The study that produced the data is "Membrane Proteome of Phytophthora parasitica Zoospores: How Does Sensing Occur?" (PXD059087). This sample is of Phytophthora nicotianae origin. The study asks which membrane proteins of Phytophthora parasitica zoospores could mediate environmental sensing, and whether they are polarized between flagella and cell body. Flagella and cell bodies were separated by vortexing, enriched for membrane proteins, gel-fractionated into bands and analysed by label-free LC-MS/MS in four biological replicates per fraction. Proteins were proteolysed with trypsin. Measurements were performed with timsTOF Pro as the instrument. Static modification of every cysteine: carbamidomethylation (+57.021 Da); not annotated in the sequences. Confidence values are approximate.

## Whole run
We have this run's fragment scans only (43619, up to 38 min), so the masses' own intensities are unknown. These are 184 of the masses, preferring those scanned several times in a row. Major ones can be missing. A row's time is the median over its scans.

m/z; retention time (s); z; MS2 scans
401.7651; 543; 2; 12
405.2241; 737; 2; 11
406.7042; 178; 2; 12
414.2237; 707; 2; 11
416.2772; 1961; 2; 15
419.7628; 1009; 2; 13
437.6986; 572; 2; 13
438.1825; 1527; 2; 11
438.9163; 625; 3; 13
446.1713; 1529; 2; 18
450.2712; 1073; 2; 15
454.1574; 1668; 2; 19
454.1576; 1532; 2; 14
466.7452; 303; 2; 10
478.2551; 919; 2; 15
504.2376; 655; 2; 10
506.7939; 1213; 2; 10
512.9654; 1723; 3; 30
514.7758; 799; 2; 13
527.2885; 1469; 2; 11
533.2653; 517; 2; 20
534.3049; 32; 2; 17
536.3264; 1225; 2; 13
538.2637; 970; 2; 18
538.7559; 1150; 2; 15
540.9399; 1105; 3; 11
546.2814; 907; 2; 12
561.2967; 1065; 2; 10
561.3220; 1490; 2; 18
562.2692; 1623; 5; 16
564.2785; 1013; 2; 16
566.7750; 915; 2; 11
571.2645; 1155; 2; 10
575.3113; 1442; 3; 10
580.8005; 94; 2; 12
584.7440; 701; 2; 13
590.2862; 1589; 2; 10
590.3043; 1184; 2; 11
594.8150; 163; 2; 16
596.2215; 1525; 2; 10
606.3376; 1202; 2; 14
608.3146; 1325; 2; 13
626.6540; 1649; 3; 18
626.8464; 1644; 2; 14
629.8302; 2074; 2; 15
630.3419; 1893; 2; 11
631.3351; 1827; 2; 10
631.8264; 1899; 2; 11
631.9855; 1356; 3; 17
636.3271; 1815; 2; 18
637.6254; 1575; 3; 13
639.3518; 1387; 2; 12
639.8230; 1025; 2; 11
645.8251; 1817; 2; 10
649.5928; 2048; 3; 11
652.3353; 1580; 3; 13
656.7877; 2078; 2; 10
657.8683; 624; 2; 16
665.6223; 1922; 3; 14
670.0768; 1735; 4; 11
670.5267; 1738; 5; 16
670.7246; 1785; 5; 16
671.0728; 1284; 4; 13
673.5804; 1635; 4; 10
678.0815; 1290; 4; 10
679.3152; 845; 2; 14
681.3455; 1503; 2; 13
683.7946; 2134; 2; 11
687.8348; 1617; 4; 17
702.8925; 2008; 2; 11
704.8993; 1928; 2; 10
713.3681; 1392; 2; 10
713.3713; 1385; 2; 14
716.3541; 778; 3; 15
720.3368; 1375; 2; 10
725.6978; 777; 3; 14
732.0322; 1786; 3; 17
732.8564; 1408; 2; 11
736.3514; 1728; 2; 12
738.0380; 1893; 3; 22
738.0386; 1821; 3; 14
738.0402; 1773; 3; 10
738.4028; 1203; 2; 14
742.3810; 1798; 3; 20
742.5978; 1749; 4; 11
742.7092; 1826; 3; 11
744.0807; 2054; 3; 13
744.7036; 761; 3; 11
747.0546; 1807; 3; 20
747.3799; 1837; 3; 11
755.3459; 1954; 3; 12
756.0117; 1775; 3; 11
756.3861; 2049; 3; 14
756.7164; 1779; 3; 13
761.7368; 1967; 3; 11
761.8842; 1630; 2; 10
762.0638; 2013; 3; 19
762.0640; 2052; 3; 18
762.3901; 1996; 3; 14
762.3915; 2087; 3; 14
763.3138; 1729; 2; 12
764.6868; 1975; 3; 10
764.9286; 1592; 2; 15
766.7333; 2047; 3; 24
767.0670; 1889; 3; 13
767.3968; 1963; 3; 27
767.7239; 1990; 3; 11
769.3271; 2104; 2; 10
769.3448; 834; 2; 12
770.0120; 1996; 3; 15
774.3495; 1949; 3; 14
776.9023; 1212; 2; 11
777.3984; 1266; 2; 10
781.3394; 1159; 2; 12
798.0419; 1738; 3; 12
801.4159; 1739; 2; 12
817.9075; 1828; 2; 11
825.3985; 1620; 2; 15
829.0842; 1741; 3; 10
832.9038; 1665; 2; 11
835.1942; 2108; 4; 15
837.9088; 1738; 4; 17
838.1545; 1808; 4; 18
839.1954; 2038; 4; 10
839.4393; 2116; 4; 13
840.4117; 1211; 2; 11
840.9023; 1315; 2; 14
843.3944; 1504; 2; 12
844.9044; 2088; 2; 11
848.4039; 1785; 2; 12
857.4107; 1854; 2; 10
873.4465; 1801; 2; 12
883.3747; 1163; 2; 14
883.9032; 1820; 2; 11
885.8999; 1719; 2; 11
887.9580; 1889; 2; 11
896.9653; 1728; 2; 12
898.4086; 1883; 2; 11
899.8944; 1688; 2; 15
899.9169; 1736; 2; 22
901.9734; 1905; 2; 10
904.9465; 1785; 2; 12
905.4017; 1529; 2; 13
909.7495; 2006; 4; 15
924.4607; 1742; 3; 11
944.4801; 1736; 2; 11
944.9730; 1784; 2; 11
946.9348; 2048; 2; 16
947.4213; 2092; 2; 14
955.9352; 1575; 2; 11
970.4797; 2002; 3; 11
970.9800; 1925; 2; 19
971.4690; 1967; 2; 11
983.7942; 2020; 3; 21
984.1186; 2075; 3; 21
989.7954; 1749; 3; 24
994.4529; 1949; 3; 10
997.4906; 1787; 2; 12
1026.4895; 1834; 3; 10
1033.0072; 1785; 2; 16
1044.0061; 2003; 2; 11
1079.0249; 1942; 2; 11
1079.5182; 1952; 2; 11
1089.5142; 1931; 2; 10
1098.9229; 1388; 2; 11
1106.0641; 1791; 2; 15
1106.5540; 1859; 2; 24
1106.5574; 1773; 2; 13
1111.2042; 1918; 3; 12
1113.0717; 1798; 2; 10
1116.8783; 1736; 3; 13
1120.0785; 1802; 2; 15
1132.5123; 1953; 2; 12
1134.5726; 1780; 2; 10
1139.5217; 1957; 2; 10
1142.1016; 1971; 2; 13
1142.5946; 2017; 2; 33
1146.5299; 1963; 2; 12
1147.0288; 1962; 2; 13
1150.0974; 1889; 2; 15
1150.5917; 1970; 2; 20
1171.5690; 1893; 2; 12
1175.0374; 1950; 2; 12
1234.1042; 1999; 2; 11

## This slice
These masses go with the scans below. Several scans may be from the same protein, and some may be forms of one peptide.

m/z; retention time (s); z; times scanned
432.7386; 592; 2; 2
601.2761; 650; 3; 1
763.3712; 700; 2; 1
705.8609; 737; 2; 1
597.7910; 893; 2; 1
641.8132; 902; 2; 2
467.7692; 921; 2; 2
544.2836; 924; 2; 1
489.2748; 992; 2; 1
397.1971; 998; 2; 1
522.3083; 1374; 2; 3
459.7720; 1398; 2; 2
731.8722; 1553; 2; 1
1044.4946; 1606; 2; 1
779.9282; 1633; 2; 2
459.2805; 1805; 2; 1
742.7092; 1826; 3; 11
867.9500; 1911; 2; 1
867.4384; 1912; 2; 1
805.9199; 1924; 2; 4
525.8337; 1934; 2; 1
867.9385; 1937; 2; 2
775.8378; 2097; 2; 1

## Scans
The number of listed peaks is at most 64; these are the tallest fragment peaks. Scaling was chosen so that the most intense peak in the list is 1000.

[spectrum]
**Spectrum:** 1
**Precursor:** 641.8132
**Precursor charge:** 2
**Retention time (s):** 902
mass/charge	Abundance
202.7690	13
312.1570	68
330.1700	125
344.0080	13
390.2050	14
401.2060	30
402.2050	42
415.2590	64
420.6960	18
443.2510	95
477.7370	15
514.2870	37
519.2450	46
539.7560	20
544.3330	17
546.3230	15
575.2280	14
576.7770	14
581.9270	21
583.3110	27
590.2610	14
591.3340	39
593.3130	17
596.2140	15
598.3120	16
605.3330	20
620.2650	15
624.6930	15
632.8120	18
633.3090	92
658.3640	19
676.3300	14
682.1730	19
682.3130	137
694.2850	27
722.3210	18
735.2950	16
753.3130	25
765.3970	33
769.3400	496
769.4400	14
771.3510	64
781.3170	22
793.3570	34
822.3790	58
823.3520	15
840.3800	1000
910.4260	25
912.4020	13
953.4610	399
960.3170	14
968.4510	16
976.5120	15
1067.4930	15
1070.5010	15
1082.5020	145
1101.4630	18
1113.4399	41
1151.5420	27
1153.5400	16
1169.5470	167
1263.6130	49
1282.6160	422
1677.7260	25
Leading candidate: LSEIASYEDQK
Certainty: 99%
Marked peaks:
390.2050 y3
519.2450 y4
682.3130 y5
769.3400 y6
840.3800 y7
420.6960 y7²⁺
953.4610 y8
1082.5020 y9
1169.5470 y10
330.1700 b3
443.2510 b4
514.2870 b5
822.3790 y7-H2O
823.3520 y7-NH3
1151.5420 y10-H2O
312.1570 b3-H2O
583.3110 b6-H2O
415.2590 a4
632.8120 precursor-H2O²⁺
633.3090 precursor-NH3²⁺
401.2060 SEIA internal

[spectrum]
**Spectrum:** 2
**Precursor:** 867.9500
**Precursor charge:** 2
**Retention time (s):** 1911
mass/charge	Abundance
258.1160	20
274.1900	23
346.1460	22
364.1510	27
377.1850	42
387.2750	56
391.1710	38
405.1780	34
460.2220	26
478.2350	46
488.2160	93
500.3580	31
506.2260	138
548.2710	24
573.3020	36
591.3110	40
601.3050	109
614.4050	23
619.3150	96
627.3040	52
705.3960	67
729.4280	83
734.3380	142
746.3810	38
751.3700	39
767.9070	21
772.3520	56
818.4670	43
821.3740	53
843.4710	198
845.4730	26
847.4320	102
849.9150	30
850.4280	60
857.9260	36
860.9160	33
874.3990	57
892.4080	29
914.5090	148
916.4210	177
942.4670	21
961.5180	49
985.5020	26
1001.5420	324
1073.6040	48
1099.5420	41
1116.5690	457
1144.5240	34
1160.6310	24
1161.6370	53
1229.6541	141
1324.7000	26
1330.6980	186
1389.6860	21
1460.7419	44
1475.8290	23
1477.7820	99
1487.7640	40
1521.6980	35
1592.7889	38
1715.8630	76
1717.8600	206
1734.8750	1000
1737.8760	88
Leading candidate: unidentified

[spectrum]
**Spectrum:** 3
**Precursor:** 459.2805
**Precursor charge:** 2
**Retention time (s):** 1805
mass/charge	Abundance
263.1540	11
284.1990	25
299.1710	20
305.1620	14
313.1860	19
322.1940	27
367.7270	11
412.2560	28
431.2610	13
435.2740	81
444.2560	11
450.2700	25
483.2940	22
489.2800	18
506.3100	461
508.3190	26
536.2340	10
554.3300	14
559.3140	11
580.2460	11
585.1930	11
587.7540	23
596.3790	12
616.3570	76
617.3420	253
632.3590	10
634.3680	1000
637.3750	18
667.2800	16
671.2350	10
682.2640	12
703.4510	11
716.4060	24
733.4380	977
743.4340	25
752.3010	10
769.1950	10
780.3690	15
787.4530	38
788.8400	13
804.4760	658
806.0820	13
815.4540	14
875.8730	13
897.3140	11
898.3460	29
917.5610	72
Leading candidate: LAVQALFR
Certainty: 99%
Marked peaks:
435.2740 y3
506.3100 y4
634.3680 y5
733.4380 y6
804.4760 y7
284.1990 b3
412.2560 b4
483.2940 b5
596.3790 b6
305.1620 y2-NH3
489.2800 y4-NH3
617.3420 y5-NH3
716.4060 y6-NH3
787.4530 y7-NH3
917.5610 precursor
299.1710 AVQ internal
313.1860 QAL internal

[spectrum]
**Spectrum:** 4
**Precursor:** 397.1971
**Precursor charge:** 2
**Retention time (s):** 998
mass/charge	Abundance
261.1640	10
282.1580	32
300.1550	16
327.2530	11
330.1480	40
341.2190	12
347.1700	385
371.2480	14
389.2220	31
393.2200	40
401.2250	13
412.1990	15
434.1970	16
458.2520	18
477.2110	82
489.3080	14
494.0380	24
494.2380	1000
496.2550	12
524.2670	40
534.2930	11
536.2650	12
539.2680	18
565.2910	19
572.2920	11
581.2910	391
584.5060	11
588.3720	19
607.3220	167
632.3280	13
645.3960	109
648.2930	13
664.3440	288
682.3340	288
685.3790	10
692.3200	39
Leading candidate: EGLFGDR
Certainty: 98%
Marked peaks:
347.1700 y3
494.2380 y4
607.3220 y5
664.3440 y6
300.1550 b3
477.2110 y4-NH3

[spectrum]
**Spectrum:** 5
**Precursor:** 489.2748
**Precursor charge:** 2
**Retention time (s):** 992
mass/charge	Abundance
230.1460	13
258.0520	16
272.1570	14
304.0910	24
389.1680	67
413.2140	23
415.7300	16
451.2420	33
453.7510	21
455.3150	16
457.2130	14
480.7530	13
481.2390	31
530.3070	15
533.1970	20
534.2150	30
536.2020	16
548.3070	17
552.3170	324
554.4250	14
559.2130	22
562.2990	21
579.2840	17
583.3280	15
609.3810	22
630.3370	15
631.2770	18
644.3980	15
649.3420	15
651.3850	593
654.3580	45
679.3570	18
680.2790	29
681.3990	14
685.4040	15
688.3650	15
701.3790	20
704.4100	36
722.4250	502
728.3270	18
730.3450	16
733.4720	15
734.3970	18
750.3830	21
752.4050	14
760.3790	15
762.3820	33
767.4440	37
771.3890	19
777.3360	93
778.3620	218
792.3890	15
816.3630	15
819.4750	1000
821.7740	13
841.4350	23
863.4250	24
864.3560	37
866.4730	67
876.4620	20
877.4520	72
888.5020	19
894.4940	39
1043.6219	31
Leading candidate: ASPAVTLYR
Certainty: 99%
Marked peaks:
552.3170 y4
651.3850 y5
722.4250 y6
819.4750 y7
704.4100 y6-H2O
888.5020 y8-H2O

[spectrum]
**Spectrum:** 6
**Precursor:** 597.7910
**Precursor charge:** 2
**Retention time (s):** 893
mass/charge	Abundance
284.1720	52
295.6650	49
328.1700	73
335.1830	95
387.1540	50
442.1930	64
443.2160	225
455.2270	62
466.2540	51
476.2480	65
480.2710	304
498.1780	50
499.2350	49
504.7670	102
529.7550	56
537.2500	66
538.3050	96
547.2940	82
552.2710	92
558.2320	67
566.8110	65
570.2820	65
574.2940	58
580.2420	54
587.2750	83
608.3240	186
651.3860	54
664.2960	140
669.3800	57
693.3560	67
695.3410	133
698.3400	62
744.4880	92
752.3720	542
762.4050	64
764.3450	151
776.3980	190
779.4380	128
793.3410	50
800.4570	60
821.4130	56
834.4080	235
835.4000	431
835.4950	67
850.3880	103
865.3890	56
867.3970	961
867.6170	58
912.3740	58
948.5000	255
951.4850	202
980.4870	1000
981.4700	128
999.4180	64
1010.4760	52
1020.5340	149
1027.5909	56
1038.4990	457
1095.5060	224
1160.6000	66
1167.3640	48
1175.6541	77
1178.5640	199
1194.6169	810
Leading candidate: VDLDGSQAYAR
Certainty: 99%
Marked peaks:
608.3240 y5
695.3410 y6
752.3720 y7
867.3970 y8
980.4870 y9
1095.5060 y10
443.2160 b4
587.2750 b6

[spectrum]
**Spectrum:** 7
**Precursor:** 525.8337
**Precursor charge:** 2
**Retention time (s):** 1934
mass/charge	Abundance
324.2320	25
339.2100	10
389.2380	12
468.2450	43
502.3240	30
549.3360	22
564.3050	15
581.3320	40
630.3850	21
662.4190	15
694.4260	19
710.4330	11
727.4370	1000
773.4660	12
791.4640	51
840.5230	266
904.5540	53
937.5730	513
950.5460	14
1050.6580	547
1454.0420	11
Leading candidate: LPLPQIELK
Certainty: 99%
Marked peaks:
389.2380 y3
502.3240 y4
630.3850 y5
727.4370 y6
840.5230 y7
937.5730 y8
324.2320 b3
549.3360 b5
662.4190 b6
791.4640 b7
904.5540 b8
773.4660 b7-H2O
1050.6580 precursor
468.2450 PQIE internal
581.3320 PQIEL internal

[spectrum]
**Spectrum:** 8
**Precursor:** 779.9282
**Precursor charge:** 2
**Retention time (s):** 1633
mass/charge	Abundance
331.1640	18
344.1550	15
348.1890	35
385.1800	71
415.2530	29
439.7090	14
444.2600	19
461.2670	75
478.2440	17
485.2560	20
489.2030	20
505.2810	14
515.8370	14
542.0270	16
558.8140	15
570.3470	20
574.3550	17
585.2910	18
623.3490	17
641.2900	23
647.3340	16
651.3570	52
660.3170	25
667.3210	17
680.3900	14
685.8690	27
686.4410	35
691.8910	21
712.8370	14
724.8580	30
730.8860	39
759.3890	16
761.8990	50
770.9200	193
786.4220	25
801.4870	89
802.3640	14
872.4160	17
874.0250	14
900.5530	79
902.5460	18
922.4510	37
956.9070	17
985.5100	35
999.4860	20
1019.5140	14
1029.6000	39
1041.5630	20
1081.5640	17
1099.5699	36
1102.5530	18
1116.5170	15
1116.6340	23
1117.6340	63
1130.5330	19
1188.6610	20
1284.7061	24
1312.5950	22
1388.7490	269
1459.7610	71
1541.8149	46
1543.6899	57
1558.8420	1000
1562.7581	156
Leading candidate: VASGGASEVNLIINSK
Certainty: 99%
Marked peaks:
348.1890 y3
461.2670 y4
574.3550 y5
801.4870 y7
900.5530 y8
1029.6000 y9
1116.6340 y10
558.8140 y10²⁺
651.3570 y13²⁺
1388.7490 y14
1459.7610 y15
872.4160 b10
985.5100 b11
331.1640 y3-NH3
685.8690 y14-H2O²⁺
641.2900 b8-H2O
1081.5640 b12-NH3
770.9200 precursor-H2O²⁺
1558.8420 precursor

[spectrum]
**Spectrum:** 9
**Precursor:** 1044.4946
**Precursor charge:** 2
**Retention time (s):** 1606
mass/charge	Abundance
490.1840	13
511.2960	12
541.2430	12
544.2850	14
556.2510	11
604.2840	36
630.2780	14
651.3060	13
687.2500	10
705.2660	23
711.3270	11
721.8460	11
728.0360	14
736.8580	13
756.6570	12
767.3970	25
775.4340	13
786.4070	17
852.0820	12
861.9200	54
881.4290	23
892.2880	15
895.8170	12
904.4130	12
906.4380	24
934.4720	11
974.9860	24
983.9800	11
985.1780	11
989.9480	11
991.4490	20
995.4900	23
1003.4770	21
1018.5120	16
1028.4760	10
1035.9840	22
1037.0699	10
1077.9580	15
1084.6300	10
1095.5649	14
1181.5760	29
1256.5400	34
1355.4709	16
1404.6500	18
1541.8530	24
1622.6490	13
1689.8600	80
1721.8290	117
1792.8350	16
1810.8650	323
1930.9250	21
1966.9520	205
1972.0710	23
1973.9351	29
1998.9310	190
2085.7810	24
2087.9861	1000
Leading candidate: unidentified

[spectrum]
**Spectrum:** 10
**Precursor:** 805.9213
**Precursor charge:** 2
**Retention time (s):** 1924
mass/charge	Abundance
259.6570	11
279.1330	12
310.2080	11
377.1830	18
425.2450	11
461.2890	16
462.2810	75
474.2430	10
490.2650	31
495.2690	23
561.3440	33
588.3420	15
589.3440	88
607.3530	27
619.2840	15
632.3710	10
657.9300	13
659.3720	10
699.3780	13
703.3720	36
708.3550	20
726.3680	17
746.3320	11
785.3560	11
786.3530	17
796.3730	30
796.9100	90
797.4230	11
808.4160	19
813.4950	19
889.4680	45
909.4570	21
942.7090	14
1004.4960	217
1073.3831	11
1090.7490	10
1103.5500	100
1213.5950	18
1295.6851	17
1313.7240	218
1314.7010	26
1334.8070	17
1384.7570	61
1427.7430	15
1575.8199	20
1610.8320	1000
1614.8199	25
Leading candidate: EPAPLVDSVDQALEK
Certainty: 90%
Marked peaks:
588.3420 y5
703.3720 y6
889.4680 y8
1004.4960 y9
1103.5500 y10
1313.7240 y12
1384.7570 y13
607.3530 b6
1295.6851 y12-H2O
377.1830 b4-H2O
490.2650 b5-H2O
589.3440 b6-H2O
796.9100 precursor-H2O²⁺
797.4230 precursor-NH3²⁺
425.2450 PLVD internal

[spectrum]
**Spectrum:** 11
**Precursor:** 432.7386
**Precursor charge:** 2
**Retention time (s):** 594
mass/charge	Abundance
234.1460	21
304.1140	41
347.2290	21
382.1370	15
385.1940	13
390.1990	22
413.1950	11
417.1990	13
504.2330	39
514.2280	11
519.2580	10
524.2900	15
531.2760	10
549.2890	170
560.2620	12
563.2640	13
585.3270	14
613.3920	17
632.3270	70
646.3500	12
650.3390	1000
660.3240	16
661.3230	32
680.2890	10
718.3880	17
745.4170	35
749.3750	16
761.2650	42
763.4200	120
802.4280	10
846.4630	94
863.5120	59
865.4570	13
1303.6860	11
Leading candidate: TLTSDISK
Certainty: 99%
Marked peaks:
234.1460 y2
347.2290 y3
549.2890 y5
650.3390 y6
763.4200 y7
531.2760 y5-H2O
632.3270 y6-H2O
745.4170 y7-H2O
304.1140 TSD internal
417.1990 LTSD internal

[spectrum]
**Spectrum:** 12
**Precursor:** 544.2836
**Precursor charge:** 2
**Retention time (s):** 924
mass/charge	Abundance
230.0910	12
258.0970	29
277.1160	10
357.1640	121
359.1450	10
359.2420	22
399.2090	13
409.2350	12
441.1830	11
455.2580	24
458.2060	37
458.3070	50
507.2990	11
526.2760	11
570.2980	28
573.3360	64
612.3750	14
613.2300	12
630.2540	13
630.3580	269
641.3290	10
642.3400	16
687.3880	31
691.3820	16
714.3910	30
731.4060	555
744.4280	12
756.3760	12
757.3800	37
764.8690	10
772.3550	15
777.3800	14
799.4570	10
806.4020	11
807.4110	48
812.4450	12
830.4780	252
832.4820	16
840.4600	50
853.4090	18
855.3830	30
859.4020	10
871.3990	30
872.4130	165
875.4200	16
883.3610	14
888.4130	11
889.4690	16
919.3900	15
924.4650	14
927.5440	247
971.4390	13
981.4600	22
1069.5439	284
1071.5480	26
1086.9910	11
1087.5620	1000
Leading candidate: CPVTGDVAIR
Certainty: 99%
Marked peaks:
359.2420 y3
458.3070 y4
573.3360 y5
630.3580 y6
731.4060 y7
830.4780 y8
927.5440 y9
357.1640 b3
458.2060 b4
630.2540 b6
714.3910 y7-NH3
455.2580 y9-H2O²⁺
1087.5620 precursor

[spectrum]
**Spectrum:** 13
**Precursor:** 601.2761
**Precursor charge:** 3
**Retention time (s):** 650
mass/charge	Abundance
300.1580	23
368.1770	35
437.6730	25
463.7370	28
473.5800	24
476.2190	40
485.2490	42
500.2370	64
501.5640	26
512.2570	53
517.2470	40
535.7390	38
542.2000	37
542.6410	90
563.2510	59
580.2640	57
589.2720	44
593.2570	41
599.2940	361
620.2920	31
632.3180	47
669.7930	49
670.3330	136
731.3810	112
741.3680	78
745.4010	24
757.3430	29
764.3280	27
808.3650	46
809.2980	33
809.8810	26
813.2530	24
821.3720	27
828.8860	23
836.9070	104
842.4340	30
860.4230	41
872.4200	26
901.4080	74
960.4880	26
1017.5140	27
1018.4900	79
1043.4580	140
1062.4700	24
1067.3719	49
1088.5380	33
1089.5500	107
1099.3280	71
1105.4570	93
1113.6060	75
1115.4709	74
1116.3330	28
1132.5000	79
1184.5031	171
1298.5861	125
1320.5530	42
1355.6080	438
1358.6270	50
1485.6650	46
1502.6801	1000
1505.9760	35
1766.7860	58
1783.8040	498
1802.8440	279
Against scan 4, the neutral mass is about 1008.43 Da heavier. Recurring here: that scan's b3. Shifted by that mass: scan 4's y3 to 1355.6080 (y13 here), y4 to 1502.6801 (y14 here).
Leading candidate: EGLFGDRDGNAASAEHR
Certainty: 99%
Marked peaks:
512.2570 y4
599.2940 y5
670.3330 y6
741.3680 y7
1298.5861 y12
1355.6080 y13
1502.6801 y14
501.5640 y14³⁺
836.9070 y16²⁺
300.1580 b3
1132.5000 b11
669.7930 y13-NH3²⁺
1485.6650 y14-NH3
1043.4580 b10-H2O
1115.4709 b11-NH3
Probable co-eluting peptide: LAGTQVFGHSGK [z=2] - y5 485.2490, y6 632.3180, y9 960.4880, y10 1017.5140

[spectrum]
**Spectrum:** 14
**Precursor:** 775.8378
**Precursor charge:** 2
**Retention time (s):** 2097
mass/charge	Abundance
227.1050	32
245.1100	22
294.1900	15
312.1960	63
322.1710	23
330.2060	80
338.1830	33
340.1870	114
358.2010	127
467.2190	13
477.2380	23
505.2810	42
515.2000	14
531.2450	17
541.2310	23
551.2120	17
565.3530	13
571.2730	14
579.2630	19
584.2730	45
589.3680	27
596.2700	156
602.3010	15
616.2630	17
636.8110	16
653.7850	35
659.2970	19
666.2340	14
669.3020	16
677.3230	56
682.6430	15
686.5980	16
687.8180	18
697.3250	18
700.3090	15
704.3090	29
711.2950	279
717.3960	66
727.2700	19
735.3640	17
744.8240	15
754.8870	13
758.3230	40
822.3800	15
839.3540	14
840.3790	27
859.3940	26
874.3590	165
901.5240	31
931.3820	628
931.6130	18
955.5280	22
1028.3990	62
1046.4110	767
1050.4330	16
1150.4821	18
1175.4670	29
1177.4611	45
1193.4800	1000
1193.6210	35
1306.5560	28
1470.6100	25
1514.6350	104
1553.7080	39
Leading candidate: (+42.01)-TTIFDGYDEEYR
Certainty: 99%
Marked peaks:
338.1830 y2
596.2700 y4
711.2950 y5
874.3590 y6
931.3820 y7
1046.4110 y8
1193.4800 y9
1306.5560 y10
653.7850 y10²⁺
704.3090 y11²⁺
358.2010 b3
677.3230 b6
840.3790 b7
1028.3990 y8-H2O
515.2000 y8-NH3²⁺
1175.4670 y9-H2O
227.1050 b2-H2O
340.1870 b3-H2O
330.2060 a3
477.2380 TIFD internal

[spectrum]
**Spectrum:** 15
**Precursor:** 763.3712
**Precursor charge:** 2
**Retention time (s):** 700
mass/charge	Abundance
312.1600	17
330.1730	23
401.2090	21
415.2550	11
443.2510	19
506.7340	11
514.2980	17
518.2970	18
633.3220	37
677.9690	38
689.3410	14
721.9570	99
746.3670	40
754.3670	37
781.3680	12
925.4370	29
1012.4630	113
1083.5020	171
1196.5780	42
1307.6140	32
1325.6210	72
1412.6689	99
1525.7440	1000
Relative to scan 1, this peptide measures about 243.12 Da heavier. The peaks in common include that scan's b4. Shifted by that mass: scan 1's y3 to 633.3220 (y5 here), y5 to 925.4370 (y7 here), y6 to 1012.4630 (y8 here), y7 to 1083.5020 (y9 here), y8 to 1196.5780 (y10 here).
Leading candidate: LSEIASYEDQKDK
Certainty: 99%
Marked peaks:
518.2970 y4
633.3220 y5
925.4370 y7
1012.4630 y8
506.7340 y8²⁺
1083.5020 y9
1196.5780 y10
1325.6210 y11
1412.6689 y12
443.2510 b4
1307.6140 y11-H2O
312.1600 b3-H2O
746.3670 b7-H2O
415.2550 a4
754.3670 precursor-H2O²⁺
1525.7440 precursor

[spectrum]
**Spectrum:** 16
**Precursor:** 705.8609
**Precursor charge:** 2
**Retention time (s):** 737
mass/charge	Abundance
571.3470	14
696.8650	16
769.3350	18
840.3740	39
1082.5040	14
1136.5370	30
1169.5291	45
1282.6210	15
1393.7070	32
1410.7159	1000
Relative to scan 1, the neutral mass is about 128.10 Da heavier. Shared peaks include that scan's y6, y7, y9 and y10. Moved by the same mass: that scan's b4 to 571.3470 (b5 here).
Leading candidate: KLSEIASYEDQK
Certainty: 99%
Marked peaks:
769.3350 y6
840.3740 y7
1082.5040 y9
1169.5291 y10
1282.6210 y11
571.3470 b5
1136.5370 b10
696.8650 precursor-H2O²⁺
1410.7159 precursor

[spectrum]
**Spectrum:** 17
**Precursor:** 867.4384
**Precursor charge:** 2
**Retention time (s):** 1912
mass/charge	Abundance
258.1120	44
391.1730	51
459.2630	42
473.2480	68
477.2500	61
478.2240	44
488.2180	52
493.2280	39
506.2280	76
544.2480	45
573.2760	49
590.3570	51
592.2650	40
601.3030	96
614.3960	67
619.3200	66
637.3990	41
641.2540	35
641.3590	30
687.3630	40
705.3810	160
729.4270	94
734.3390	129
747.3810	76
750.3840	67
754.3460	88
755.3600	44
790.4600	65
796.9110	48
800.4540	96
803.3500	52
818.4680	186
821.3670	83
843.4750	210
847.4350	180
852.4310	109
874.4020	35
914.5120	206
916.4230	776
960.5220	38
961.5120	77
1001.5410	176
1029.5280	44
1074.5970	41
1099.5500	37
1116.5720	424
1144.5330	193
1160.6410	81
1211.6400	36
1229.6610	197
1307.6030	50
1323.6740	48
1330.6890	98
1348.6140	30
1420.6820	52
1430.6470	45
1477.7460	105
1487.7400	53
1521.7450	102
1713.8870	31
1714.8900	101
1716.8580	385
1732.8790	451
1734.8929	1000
Leading candidate: VLTLYDIPM(+15.99)EPAEAR
Certainty: 90%
Marked peaks:
916.4230 y8
1144.5330 y10
1307.6030 y11
1420.6820 y12
590.3570 b5
705.3810 b6
818.4680 b7
800.4540 b7-H2O
493.2280 TLYD internal

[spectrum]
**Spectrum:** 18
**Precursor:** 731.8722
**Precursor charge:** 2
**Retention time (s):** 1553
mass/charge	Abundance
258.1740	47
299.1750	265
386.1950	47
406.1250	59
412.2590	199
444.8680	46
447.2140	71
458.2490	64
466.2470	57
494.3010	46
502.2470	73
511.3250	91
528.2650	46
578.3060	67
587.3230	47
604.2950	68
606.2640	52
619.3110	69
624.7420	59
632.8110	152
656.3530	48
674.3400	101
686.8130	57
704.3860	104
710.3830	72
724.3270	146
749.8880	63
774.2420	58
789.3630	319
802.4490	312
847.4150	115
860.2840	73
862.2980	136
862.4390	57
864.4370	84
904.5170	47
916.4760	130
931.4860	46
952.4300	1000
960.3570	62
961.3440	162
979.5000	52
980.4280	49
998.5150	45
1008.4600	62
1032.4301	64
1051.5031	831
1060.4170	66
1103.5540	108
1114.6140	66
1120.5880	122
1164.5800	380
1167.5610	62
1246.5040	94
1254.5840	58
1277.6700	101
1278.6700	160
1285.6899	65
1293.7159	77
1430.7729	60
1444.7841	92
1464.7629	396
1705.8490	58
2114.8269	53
Leading candidate: GQLIVYDSPVEDK
Certainty: 99%
Marked peaks:
674.3400 y6
789.3630 y7
952.4300 y8
1051.5031 y9
1164.5800 y10
1277.6700 y11
299.1750 b3
412.2590 b4
511.3250 b5
494.3010 b5-NH3

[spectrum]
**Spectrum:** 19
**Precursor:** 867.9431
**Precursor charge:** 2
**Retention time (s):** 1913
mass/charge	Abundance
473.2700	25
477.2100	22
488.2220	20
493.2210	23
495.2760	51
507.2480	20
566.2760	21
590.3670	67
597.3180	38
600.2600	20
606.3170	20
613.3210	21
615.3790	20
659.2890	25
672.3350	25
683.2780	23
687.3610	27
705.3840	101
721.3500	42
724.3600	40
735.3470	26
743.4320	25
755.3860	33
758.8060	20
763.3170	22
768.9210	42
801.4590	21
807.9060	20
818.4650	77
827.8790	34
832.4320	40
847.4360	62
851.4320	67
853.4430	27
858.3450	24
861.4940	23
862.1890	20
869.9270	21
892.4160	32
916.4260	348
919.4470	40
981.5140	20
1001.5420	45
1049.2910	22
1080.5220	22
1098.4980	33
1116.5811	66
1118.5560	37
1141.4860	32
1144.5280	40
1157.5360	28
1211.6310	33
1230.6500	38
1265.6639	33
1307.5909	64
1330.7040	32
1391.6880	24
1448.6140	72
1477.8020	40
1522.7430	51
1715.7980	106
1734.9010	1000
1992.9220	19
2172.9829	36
Leading candidate: VLTLYDIPM(+15.99)EPAEAR picked at isotope +1
Certainty: 70%
Marked peaks:
672.3350 y6
916.4260 y8
1144.5280 y10
1307.5909 y11
705.3840 b6
818.4650 b7
687.3610 b6-H2O

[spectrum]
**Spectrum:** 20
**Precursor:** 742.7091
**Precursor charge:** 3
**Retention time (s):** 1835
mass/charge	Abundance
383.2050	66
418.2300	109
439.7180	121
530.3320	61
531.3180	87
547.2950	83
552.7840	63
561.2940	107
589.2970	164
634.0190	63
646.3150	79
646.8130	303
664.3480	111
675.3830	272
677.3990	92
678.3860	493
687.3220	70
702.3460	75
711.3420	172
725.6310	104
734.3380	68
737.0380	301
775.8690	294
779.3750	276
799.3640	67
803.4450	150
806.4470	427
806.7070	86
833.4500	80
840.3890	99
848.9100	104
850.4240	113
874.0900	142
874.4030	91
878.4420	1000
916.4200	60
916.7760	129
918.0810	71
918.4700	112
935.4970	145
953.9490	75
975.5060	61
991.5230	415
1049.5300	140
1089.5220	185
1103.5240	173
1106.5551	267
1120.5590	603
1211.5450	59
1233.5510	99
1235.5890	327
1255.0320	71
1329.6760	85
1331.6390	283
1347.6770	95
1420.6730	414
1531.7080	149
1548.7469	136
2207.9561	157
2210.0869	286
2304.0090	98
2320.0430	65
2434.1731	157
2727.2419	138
Leading candidate: RVDYMPLGNGALAGNSFGLDR picked at isotope +3
Certainty: 55%
Marked peaks:
1049.5300 y10
1120.5590 y11
589.2970 y12²⁺
646.3150 y13²⁺
1103.5240 b10
1331.6390 y14-NH3
646.8130 y13²⁺ M+1

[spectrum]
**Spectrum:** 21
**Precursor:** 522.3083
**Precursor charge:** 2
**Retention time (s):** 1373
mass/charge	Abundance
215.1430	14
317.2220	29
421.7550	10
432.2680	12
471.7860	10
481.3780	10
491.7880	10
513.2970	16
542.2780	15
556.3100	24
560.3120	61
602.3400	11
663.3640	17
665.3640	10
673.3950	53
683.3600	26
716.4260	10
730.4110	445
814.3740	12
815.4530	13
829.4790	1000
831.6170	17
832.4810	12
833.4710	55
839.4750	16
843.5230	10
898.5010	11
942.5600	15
Leading candidate: TIVGIQDGLK
Certainty: 99%
Marked peaks:
317.2220 y3
560.3120 y5
673.3950 y6
730.4110 y7
829.4790 y8
942.5600 y9
471.7860 y9²⁺
215.1430 b2
513.2970 precursor-H2O²⁺

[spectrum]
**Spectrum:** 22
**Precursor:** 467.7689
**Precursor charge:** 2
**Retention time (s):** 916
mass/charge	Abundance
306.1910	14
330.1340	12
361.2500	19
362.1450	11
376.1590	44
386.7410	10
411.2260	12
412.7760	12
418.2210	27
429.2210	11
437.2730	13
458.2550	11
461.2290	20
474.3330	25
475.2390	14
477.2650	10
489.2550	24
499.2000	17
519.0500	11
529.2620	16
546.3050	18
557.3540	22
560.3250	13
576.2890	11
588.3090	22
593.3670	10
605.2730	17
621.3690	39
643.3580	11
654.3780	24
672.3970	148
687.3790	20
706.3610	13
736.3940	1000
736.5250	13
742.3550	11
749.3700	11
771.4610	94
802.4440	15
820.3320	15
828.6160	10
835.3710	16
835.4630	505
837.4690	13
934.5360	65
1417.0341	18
Leading candidate: VVDM(+15.99)LITK
Certainty: 99%
Marked peaks:
361.2500 y3
474.3330 y4
621.3690 y5
736.3940 y6
835.4630 y7
687.3790 b6
672.3970 y6-CH4SO
934.5360 precursor
376.1590 DM(+15.99)L internal

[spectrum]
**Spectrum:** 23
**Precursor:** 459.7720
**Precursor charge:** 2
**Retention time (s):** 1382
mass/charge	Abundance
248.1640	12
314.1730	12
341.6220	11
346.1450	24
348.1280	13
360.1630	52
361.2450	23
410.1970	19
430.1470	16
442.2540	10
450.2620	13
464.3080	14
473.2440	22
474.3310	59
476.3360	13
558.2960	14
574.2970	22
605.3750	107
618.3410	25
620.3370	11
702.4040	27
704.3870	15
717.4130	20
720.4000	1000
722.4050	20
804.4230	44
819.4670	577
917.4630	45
Relative to scan 22, the neutral mass is about 15.99 Da lighter. Recurring here: scan 22's y3 and y4. Shifted by that mass: scan 22's y5 to 605.3750, y6 to 720.4000, y7 to 819.4670.
Leading candidate: VVDMLITK
Certainty: 99%
Marked peaks:
248.1640 y2
361.2450 y3
474.3310 y4
605.3750 y5
720.4000 y6
819.4670 y7
314.1730 b3
558.2960 b5
346.1450 VDM internal
360.1630 DML internal
473.2440 DMLI internal

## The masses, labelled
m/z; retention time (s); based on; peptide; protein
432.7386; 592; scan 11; TLTSDISK; Vesicle transport v-SNARE N-terminal domain-containing protein (W2LH36)
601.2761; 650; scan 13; EGLFGDRDGNAASAEHR; Vesicle transport v-SNARE N-terminal domain-containing protein (W2LH36)
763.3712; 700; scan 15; LSEIASYEDQKDK; Vesicle transport v-SNARE N-terminal domain-containing protein (W2LH36)
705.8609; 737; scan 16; KLSEIASYEDQK; Vesicle transport v-SNARE N-terminal domain-containing protein (W2LH36)
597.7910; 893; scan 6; VDLDGSQAYAR; Argininosuccinate lyase (W2M4L4)
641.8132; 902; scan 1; LSEIASYEDQK; Vesicle transport v-SNARE N-terminal domain-containing protein (W2LH36)
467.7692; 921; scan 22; VVDM(+15.99)LITK; Complex 1 LYR protein domain-containing protein (W2GPA6)
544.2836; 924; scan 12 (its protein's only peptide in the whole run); CPVTGDVAIR; Choline/ethanolamine kinase (A0A0W8DDW0) (rests on one peptide)
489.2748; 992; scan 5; ASPAVTLYR; Complex 1 LYR protein domain-containing protein (W2GPA6)
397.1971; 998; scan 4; EGLFGDR; Vesicle transport v-SNARE N-terminal domain-containing protein (W2LH36)
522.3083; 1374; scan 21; TIVGIQDGLK; Argininosuccinate lyase (W2M4L4)
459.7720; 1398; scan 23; VVDMLITK; Complex 1 LYR protein domain-containing protein (W2GPA6)
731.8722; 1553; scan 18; GQLIVYDSPVEDK; 26S proteasome non-ATPase regulatory subunit 11 (W2LL36)
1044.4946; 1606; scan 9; unknown; -
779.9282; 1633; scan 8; VASGGASEVNLIINSK; 26S proteasome non-ATPase regulatory subunit 11 (W2LL36)
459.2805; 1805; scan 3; LAVQALFR; Complex 1 LYR protein domain-containing protein (W2GPA6)
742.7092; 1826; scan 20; RVDYMPLGNGALAGNSFGLDR picked at isotope +3 (uncertain); Argininosuccinate lyase (W2M4L4), if the peptide is right
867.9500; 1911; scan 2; unknown; -
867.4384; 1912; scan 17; VLTLYDIPM(+15.99)EPAEAR; Complex 1 LYR protein domain-containing protein (W2GPA6)
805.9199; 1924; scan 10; EPAPLVDSVDQALEK; Complex 1 LYR protein domain-containing protein (W2GPA6)
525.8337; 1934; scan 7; LPLPQIELK; 26S proteasome non-ATPase regulatory subunit 11 (W2LL36)
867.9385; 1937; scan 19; VLTLYDIPM(+15.99)EPAEAR picked at isotope +1 (uncertain); Complex 1 LYR protein domain-containing protein (W2GPA6), if the peptide is right
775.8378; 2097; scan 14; (+42.01)-TTIFDGYDEEYR; Vesicle transport v-SNARE N-terminal domain-containing protein (W2LH36)

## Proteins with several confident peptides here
- Scans 1, 4, 11, 13, 14, 15 and 16: 7 peptides of Vesicle transport v-SNARE N-terminal domain-containing protein (L914_06445, W2LH36). These scans cover residues 2-35 and 100-116 of its 219 residues.
- Scans 3, 5, 10, 17, 22 and 23: 5 peptides of Complex 1 LYR protein domain-containing protein (L914_10722, W2GPA6). These scans cover residues 16-24, 33-55, 65-72 and 102-116 of its 128 residues. Scan 19 may belong here too.
- Scans 6 and 21: 2 peptides of Argininosuccinate lyase (L917_00033, W2M4L4). These scans cover residues 60-70 and 151-160 of its 481 residues. Scan 20 may belong here too.
- Scans 7, 8 and 18: 3 peptides of 26S proteasome non-ATPase regulatory subunit 11 (AM587_10015080, W2LL36). These scans cover residues 282-297, 379-387 and 406-418 of its 446 residues.